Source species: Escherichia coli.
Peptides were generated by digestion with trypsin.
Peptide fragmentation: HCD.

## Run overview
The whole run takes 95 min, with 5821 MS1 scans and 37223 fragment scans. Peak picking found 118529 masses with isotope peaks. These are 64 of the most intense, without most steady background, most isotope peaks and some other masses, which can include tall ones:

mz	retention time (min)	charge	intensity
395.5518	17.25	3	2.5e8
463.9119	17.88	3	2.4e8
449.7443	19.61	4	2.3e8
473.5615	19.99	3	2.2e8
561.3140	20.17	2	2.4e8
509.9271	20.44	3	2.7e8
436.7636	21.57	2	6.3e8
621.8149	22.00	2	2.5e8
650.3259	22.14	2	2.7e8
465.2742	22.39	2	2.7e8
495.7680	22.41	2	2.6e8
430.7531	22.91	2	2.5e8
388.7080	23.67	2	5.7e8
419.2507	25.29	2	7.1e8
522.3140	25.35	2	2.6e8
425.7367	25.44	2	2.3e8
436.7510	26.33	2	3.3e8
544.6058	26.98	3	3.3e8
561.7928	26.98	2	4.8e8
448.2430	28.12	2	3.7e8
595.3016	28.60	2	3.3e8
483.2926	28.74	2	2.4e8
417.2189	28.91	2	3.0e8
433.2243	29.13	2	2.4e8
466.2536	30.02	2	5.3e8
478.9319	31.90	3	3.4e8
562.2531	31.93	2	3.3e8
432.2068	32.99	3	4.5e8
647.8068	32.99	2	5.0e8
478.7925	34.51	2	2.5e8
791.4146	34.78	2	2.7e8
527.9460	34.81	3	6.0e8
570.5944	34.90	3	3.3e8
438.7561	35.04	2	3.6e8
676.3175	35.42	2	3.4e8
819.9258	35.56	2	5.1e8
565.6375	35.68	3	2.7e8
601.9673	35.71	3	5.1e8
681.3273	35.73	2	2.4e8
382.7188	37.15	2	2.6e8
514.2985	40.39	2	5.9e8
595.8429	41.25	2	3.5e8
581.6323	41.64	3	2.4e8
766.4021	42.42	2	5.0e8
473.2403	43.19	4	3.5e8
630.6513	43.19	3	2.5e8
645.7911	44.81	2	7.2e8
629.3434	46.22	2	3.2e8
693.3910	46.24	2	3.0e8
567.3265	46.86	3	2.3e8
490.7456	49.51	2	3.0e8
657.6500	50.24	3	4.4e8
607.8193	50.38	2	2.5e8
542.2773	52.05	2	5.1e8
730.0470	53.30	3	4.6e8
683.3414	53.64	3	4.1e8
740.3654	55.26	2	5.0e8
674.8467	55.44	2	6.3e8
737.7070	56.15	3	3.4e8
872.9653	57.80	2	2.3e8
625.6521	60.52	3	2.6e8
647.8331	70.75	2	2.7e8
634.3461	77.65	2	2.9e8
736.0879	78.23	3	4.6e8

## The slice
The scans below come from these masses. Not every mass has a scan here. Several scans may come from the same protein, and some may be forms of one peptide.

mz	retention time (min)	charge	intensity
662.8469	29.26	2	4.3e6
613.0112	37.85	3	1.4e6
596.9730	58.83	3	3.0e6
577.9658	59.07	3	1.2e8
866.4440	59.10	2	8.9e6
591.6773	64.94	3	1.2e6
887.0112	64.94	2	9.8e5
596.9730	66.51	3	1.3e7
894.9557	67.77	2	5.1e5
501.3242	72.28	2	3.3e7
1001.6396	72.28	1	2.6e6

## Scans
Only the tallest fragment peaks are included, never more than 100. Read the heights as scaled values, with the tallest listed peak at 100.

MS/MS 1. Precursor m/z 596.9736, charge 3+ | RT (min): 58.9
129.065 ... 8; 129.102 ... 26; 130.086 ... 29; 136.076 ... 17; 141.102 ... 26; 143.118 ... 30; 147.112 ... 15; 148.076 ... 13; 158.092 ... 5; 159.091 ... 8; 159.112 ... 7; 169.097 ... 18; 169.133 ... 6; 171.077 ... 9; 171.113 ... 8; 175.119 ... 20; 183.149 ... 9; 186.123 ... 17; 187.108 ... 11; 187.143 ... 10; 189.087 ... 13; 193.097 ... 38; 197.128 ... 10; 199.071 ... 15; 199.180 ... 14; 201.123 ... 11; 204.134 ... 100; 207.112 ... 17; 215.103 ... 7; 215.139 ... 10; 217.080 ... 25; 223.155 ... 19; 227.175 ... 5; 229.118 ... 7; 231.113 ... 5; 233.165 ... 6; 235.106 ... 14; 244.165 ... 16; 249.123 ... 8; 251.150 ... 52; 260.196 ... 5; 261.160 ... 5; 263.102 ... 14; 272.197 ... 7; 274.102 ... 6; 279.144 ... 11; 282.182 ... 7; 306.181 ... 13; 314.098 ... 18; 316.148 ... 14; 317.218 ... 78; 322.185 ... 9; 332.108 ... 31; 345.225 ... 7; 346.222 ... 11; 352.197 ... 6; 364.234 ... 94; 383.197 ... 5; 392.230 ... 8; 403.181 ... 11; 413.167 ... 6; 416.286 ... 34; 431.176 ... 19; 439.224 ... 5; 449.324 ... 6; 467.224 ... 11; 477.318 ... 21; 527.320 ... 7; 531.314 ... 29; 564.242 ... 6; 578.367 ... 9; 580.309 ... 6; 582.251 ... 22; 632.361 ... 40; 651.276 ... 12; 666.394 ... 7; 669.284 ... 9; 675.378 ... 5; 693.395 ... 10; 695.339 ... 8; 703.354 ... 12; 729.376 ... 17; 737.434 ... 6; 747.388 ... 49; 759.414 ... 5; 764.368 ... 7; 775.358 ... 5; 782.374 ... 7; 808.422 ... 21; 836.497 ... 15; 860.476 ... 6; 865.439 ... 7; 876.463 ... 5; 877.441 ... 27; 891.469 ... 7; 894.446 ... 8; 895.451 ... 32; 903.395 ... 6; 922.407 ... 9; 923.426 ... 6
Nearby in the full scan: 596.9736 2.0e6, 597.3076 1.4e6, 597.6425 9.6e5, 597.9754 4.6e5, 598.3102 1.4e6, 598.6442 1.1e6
Peak identities: no ion series assigned
Possible sequences: unassigned

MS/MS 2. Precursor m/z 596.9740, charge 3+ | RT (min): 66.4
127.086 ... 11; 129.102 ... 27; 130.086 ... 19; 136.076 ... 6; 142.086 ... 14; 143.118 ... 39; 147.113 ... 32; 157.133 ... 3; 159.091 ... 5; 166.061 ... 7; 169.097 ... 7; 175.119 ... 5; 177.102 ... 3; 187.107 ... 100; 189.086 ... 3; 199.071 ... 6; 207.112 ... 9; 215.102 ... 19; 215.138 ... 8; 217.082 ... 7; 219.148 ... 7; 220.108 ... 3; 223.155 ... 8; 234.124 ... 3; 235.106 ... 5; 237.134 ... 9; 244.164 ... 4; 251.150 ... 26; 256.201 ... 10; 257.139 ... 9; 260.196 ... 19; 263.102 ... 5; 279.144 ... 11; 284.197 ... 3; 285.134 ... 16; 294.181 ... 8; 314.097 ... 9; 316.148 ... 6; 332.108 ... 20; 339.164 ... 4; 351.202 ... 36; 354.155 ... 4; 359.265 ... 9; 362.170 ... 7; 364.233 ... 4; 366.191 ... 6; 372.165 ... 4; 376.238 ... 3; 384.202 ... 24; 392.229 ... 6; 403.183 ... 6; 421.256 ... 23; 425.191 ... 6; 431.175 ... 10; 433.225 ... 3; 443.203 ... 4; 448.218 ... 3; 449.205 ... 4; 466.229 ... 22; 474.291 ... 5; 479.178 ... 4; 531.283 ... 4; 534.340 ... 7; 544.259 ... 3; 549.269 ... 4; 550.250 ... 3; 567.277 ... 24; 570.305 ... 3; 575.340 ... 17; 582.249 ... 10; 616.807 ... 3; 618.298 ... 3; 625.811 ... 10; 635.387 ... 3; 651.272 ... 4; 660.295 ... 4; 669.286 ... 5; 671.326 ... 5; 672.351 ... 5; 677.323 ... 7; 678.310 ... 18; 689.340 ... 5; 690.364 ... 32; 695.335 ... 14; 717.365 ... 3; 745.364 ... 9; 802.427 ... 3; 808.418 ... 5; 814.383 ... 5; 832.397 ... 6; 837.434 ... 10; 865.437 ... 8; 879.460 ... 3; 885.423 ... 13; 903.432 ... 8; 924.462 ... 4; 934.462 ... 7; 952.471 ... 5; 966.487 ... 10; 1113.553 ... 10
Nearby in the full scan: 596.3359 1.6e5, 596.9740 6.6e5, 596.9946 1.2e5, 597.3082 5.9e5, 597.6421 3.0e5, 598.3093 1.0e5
Peak identities: 147.11 y1 +K, 260.20 y2 +L, 359.27 y3 +V, 474.29 y4 +D, 575.34 y5 +T, 690.36 y6 +D, 837.43 y7 +F, 924.46 y8 +S, 284.20 b2 +[Carbamidomethyl]-II, 421.26 b3 +H, 534.34 b4 +L, 635.39 b5 +T, 865.44 b7 +DD, 433.23 b7^2+, 952.47 b8 +S, 129.10 y1-H2O, 130.09 y1-NH3, 672.35 y6-H2O, 934.46 b8-H2O, 143.12 a1, 256.20 a2, 314.10 internal TDD-H2O, 316.15 internal TDV, 332.11 internal TDD, 364.23 internal IHL, 431.18 internal DTDV, 479.18 internal FDTD
Possible sequences:
- [Carbamidomethyl]-IIHLTDDSFDTDVLK - more likely than not
From: Thioredoxin 1 (trxA, P0AA27), if the peptide is right

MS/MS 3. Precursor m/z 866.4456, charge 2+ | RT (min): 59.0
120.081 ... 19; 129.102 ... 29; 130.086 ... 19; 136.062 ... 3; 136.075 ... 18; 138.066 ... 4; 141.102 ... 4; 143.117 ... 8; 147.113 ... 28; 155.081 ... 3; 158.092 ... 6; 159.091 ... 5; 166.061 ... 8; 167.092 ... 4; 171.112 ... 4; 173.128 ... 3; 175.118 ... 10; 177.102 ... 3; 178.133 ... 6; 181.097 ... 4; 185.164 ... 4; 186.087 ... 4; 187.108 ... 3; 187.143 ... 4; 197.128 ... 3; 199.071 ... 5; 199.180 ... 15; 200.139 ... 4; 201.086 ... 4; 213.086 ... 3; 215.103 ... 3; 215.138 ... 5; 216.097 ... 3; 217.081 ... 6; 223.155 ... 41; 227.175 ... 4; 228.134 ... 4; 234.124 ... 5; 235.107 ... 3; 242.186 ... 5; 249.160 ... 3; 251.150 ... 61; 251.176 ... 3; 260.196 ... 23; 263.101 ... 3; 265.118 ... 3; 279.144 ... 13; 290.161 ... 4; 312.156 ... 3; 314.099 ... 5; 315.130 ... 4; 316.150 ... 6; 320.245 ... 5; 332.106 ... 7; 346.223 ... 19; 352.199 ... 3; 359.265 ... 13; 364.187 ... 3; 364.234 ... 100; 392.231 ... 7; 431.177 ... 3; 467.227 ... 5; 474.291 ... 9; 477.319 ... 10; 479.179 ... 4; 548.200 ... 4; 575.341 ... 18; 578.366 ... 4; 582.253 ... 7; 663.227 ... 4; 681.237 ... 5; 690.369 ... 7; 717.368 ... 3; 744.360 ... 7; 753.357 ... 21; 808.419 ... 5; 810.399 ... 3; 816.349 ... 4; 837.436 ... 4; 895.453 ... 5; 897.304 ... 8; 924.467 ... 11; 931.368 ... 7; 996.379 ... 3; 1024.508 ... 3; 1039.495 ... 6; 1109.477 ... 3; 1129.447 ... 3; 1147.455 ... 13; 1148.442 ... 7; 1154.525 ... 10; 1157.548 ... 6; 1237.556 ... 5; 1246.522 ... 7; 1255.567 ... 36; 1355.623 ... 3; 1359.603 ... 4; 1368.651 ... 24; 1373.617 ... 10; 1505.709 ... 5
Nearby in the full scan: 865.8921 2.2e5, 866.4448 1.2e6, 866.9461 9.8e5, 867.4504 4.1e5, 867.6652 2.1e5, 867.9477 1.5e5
Peak identities: 147.11 y1 +K, 260.20 y2 +L, 359.27 y3 +V, 474.29 y4 +D, 575.34 y5 +T, 690.37 y6 +D, 837.44 y7 +F, 924.47 y8 +S, 1039.50 y9 +D, 1154.53 y10 +D, 1255.57 y11 +T, 1368.65 y12 +L, 1505.71 y13 +H, 753.36 y13^2+, 227.18 b2 +II, 364.23 b3 +H, 477.32 b4 +L, 578.37 b5 +T, 808.42 b7 +DD, 895.45 b8 +S, 1157.55 b10 +FD, 1373.62 b12 +TD, 129.10 y1-H2O, 130.09 y1-NH3, 242.19 y2-H2O, 1237.56 y11-H2O, 744.36 y13-H2O^2+, 346.22 b3-H2O, 1024.51 b9-H2O, 199.18 a2, 187.11 internal DV-CO, 187.14 internal LT-CO, 197.13 internal LT-H2O, 199.07 internal TD-H2O, 215.10 internal DV, 215.14 internal LT, 217.08 internal TD, 223.16 internal IH-CO, 235.11 internal SF, 251.15 internal IH, 263.10 internal FD, 314.10 internal TDD-H2O, 316.15 internal TDV, 332.11 internal TDD, 352.20 internal HLT, 431.18 internal DTDV, 467.23 internal HLTD, 479.18 internal FDTD, 120.08 Imm-F
Possible sequences:
- IIHLTDDSFDTDVLK - almost certain
From: Thioredoxin 1 (trxA, P0AA27)

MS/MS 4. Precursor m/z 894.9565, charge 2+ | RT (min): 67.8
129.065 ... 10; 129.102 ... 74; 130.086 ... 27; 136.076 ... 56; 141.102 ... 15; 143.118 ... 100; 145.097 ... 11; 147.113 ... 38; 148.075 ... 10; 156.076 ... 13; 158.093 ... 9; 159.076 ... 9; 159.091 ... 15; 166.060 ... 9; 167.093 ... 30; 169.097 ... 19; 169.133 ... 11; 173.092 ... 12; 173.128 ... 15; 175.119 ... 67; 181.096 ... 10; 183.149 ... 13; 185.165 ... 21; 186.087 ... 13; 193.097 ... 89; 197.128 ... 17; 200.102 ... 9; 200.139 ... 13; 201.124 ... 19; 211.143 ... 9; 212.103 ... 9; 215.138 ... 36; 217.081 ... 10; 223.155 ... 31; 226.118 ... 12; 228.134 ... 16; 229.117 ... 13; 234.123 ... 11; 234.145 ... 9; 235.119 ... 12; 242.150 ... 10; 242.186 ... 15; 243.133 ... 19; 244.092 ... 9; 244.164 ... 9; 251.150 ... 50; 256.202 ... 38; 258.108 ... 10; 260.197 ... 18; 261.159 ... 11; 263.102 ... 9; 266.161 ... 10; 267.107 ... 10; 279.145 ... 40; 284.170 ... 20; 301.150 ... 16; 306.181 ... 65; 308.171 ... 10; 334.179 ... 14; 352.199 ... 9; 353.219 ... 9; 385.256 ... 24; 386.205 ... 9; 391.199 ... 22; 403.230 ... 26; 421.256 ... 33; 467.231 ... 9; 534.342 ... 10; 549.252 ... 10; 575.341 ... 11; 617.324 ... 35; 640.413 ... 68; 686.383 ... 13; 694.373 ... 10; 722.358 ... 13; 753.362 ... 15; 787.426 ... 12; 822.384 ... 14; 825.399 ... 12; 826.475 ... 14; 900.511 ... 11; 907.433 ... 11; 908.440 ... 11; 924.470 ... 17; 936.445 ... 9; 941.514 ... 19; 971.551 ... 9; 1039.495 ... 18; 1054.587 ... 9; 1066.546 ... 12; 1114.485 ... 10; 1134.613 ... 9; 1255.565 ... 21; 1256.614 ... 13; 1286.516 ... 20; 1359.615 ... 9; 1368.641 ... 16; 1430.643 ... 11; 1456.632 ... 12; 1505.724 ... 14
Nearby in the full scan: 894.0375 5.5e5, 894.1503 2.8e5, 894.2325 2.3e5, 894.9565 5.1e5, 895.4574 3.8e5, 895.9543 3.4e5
Relative to scan 3, this peptide measures about 57.02 Da heavier. The peaks in common include that scan's y1, y2, y5, y8, y9, y11, y13 and y13^2+. Moved by the same mass: scan 3's b3 to 421.26, b4 to 534.34, b12 to 1430.64.
Peak identities: 147.11 y1 +K, 260.20 y2 +L, 575.34 y5 +TDV, 924.47 y8 +SFD, 1039.50 y9 +D, 1255.57 y11 +TD, 1505.72 y13 +HL, 753.36 y13^2+, 421.26 b3 +[Carbamidomethyl]-IIH, 534.34 b4 +L, 1430.64 b12, 129.10 y1-H2O, 130.09 y1-NH3, 242.19 y2-H2O, 143.12 a1, 256.20 a2, 352.20 internal HLT
Possible sequences:
- [Carbamidomethyl]-IIHLTDDSFDTDVLK - more likely than not
From: Thioredoxin 1 (trxA, P0AA27), if the peptide is right

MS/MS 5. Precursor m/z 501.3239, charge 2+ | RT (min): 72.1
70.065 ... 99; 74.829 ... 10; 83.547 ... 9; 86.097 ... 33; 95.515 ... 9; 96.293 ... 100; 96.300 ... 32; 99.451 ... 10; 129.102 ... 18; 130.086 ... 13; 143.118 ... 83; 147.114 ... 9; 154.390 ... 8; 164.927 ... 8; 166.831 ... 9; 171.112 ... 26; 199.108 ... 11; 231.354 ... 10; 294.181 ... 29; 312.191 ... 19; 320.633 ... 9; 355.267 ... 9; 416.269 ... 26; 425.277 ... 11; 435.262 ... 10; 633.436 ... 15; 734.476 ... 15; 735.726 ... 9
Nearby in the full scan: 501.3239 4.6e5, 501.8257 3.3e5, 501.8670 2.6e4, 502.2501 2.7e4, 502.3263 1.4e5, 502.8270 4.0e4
Peak identities: 147.11 y1 +K, 294.18 y2 +F, 633.44 y5 +LLL, 734.48 y6 +T, 416.27 y7^2+ +P, 171.11 b2 +GI, 129.10 y1-H2O, 130.09 y1-NH3, 143.12 a2, 199.11 internal PT, 312.19 internal IPT, 425.28 internal IPTL, 70.07 Imm-P, 86.10 Imm-L/I
Possible sequences:
- GIPTLLLFK - almost certain
From: Thioredoxin 1 (trxA, P0AA27)

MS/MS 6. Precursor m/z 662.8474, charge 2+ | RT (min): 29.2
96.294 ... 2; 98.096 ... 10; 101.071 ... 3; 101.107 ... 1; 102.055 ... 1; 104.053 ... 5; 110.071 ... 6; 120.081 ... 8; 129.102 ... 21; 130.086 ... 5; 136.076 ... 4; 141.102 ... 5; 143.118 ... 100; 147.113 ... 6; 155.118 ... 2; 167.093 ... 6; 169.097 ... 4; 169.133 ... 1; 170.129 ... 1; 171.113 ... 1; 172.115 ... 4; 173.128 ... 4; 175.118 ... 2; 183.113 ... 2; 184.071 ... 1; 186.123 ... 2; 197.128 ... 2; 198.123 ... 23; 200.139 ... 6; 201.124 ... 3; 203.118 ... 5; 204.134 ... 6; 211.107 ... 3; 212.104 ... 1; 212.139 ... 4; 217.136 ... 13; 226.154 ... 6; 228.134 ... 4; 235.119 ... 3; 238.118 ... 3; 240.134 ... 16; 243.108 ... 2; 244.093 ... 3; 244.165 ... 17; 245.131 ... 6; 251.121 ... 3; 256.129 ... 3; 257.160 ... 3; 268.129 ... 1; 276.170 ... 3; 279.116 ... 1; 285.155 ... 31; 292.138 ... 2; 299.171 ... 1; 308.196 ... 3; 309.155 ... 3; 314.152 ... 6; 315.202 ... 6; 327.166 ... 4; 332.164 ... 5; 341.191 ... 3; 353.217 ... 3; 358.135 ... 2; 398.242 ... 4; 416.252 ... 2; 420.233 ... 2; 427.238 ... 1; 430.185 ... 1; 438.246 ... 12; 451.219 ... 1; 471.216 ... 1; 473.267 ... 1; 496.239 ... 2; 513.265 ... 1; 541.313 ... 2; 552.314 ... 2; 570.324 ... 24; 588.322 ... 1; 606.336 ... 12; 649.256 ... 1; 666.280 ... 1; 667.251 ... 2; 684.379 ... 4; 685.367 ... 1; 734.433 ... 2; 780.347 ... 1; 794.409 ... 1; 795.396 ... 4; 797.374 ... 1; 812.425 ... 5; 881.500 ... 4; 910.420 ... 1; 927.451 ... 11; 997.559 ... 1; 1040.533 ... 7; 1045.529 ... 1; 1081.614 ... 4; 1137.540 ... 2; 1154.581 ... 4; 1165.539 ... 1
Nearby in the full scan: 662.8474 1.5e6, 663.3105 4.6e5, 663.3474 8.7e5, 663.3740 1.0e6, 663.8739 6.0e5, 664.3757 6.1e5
Peak identities: 147.11 y1 +K, 244.17 y2 +P, 315.20 y3 +A, 416.25 y4 +T, 473.27 y5 +G, 570.32 y6 +P, 812.43 y8 +QN, 927.45 y9 +D, 1040.53 y10 +I, 1154.58 y11 +N, 171.11 b1 +[Carbamidomethyl]-L, 285.16 b2 +N, 398.24 b3 +I, 513.27 b4 +D, 129.10 y1-H2O, 130.09 y1-NH3, 226.15 y2-H2O, 552.31 y6-H2O, 794.41 y8-H2O, 795.40 y8-NH3, 910.42 y9-NH3, 268.13 b2-NH3, 496.24 b4-NH3, 143.12 a1, 257.16 a2, 141.10 internal AP-CO, 169.10 internal AP, 200.14 internal NI-CO, 212.10 internal NP, 228.13 internal NI, 238.12 internal PGT-H2O, 243.11 internal QN, 244.09 internal DQ, 256.13 internal PGT, 327.17 internal PGTA, 358.14 internal DQN, 471.22 internal NIDQ, 101.07 Imm-Q, 101.11 Imm-K
Possible sequences:
- [Carbamidomethyl]-LNIDQNPGTAPK - highly likely
From: Thioredoxin 1 (trxA, P0AA27)

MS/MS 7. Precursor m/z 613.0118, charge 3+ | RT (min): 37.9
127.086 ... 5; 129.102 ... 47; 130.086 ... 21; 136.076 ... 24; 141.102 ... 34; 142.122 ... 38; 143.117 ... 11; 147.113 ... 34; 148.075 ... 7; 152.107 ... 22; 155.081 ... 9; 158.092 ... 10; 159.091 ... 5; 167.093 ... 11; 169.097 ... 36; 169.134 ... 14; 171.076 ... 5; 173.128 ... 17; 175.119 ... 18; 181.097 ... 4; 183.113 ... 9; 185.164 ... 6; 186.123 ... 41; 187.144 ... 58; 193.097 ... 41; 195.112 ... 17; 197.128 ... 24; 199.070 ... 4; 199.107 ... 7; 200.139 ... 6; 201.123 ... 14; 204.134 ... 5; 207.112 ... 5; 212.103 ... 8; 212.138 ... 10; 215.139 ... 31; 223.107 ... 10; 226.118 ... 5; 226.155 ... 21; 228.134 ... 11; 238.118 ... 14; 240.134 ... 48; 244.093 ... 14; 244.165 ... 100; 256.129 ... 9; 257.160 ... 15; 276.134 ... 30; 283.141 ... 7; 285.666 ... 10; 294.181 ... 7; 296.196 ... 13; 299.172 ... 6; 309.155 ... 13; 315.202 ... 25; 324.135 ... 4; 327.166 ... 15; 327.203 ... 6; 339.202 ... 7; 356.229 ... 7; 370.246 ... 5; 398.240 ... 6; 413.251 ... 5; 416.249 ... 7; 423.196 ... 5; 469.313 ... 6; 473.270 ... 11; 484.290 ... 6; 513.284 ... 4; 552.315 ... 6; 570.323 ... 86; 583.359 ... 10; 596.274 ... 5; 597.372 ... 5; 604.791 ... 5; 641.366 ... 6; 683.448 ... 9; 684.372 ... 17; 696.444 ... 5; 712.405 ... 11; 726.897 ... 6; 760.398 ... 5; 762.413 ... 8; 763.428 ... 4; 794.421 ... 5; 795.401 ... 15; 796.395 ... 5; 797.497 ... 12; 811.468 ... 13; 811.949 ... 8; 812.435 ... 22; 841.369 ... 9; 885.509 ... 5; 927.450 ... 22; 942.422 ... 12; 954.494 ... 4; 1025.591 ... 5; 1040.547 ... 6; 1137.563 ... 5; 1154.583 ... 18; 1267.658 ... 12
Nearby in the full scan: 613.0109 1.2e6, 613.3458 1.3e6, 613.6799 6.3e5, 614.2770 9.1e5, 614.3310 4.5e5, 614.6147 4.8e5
Relative to scan 6, the neutral mass is about 512.33 Da heavier. Recurring here: scan 6's y3, y4, y5, y6, y8, y9, y10 and y11. Moved by the same mass: that scan's b1 to 683.45 (b6 here), b2 to 797.50 (b7 here), b4 to 1025.59 (b9 here).
Peak identities: 147.11 y1 +K, 244.17 y2 +P, 315.20 y3 +A, 416.25 y4 +T, 473.27 y5 +G, 570.32 y6 +P, 285.67 y6^2+, 684.37 y7 +N, 812.44 y8 +Q, 927.45 y9 +D, 1040.55 y10 +I, 1154.58 y11 +N, 1267.66 y12 +L, 726.90 y13^2+ +K[Carbamidomethyl], 762.41 y14^2+ +A, 811.95 y15^2+ +V, 215.14 b2 +LT, 683.45 b6, 797.50 b7 +N, 1025.59 b9 +ID, 129.10 y1-H2O, 130.09 y1-NH3, 226.16 y2-H2O, 398.24 y4-H2O, 228.13 y5-H2O^2+, 552.32 y6-H2O, 794.42 y8-H2O, 795.40 y8-NH3, 1137.56 y11-NH3, 197.13 b2-H2O, 296.20 b3-H2O, 187.14 a2, 127.09 internal PG-CO, 141.10 internal AP-CO, 155.08 internal PG, 169.10 internal AP, 173.13 internal TV-CO, 183.11 internal TV-H2O, 201.12 internal TV, 212.10 internal NP, 238.12 internal PGT-H2O, 244.09 internal DQ, 256.13 internal PGT, 257.16 internal AK[Carbamidomethyl], 327.17 internal PGTA, 356.23 internal VAK[Carbamidomethyl], 370.25 internal AK[Carbamidomethyl]L, 413.25 internal K[Carbamidomethyl]LN, 469.31 internal VAK[Carbamidomethyl]L, 484.29 internal AK[Carbamidomethyl]LN
Possible sequences:
- LTVAK[Carbamidomethyl]LNIDQNPGTAPK - highly likely
From: Thioredoxin 1 (trxA, P0AA27)

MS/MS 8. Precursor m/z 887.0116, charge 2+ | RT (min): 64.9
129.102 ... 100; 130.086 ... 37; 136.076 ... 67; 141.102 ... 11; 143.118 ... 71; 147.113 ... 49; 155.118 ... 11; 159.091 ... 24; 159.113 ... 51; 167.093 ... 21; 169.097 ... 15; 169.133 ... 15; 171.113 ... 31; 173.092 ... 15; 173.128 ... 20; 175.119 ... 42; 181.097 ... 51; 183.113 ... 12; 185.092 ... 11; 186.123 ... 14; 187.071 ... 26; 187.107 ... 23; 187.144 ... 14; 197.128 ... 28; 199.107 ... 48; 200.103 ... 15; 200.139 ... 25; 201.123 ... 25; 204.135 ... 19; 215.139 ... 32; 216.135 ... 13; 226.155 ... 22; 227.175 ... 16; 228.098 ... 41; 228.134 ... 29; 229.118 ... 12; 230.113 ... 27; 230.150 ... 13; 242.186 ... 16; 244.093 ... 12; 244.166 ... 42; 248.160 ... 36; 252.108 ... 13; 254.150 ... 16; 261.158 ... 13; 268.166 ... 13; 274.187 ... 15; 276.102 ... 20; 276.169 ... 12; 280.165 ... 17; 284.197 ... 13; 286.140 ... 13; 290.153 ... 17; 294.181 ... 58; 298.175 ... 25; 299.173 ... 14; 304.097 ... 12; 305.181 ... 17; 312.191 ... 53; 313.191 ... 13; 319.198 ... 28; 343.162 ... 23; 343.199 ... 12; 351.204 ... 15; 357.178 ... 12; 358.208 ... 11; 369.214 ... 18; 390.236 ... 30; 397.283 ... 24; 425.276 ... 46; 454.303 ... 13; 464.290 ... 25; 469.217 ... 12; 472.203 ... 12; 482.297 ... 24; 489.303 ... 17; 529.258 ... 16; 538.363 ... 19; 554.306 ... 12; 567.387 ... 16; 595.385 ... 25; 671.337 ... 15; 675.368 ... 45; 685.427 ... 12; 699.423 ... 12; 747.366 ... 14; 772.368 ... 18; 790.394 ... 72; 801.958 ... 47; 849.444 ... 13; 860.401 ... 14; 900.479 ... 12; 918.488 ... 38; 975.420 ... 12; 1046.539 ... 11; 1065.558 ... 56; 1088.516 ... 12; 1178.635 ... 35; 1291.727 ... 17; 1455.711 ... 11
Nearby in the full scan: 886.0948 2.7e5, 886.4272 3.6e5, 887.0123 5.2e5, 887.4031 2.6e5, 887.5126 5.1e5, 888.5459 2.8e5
Compared with scan 5, this peptide measures about 771.38 Da heavier. Recurring here: scan 5's b2 and y1. Moved by the same mass, divided by the ion's charge: that scan's y2 to 1065.56 (y10 here), y7^2+ to 801.96 (y15^2+ here).
Peak identities: 147.11 y1 +K, 248.16 y2 +T, 319.20 y3 +A, 390.24 y4 +A, 489.30 y5 +V, 675.37 y7 +GE, 790.39 y8 +N[Deamidated], 918.49 y9 +K, 1065.56 y10 +F, 1178.64 y11 +L, 1291.73 y12 +L, 801.96 y15^2+ +PTL, 171.11 b2 +GI, 268.17 b3 +P, 369.21 b4 +T, 482.30 b5 +L, 595.39 b6 +L, 129.10 y1-H2O, 130.09 y1-NH3, 230.15 y2-H2O, 900.48 y9-H2O, 351.20 b4-H2O, 464.29 b5-H2O, 143.12 a2, 454.30 a5, 567.39 a6, 286.14 internal GEV, 294.18 internal IPT-H2O, 312.19 internal IPT, 343.20 internal VAAT, 357.18 internal GEVA, 425.28 internal IPTL, 538.36 internal PTLLL, 685.43 internal PTLLLF
Possible sequences:
- GIPTLLLFKN[Deamidated]GEVAATK - almost certain
From: Thioredoxin 1 (trxA, P0AA27)

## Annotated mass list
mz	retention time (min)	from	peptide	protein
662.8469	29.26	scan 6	[Carbamidomethyl]-LNIDQNPGTAPK	trxA
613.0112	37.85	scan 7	LTVAK[Carbamidomethyl]LNIDQNPGTAPK	trxA
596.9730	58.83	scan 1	not assigned	-
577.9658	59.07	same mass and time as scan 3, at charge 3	IIHLTDDSFDTDVLK	trxA
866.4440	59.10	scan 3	IIHLTDDSFDTDVLK	trxA
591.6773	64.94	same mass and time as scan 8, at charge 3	GIPTLLLFKN[Deamidated]GEVAATK	trxA
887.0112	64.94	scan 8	GIPTLLLFKN[Deamidated]GEVAATK	trxA
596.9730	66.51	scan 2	[Carbamidomethyl]-IIHLTDDSFDTDVLK (uncertain)	trxA, if the peptide is right
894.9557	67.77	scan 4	[Carbamidomethyl]-IIHLTDDSFDTDVLK (uncertain)	trxA, if the peptide is right
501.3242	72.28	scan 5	GIPTLLLFK	trxA
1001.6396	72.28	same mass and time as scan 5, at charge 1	GIPTLLLFK	trxA

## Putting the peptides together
- Scans 3, 5, 6, 7 and 8: 5 peptides of Thioredoxin 1 (trxA, P0AA27). These scans cover residues 5-19, 54-70 and 75-91 of its 109 residues. Scans 2 and 4 may belong here too.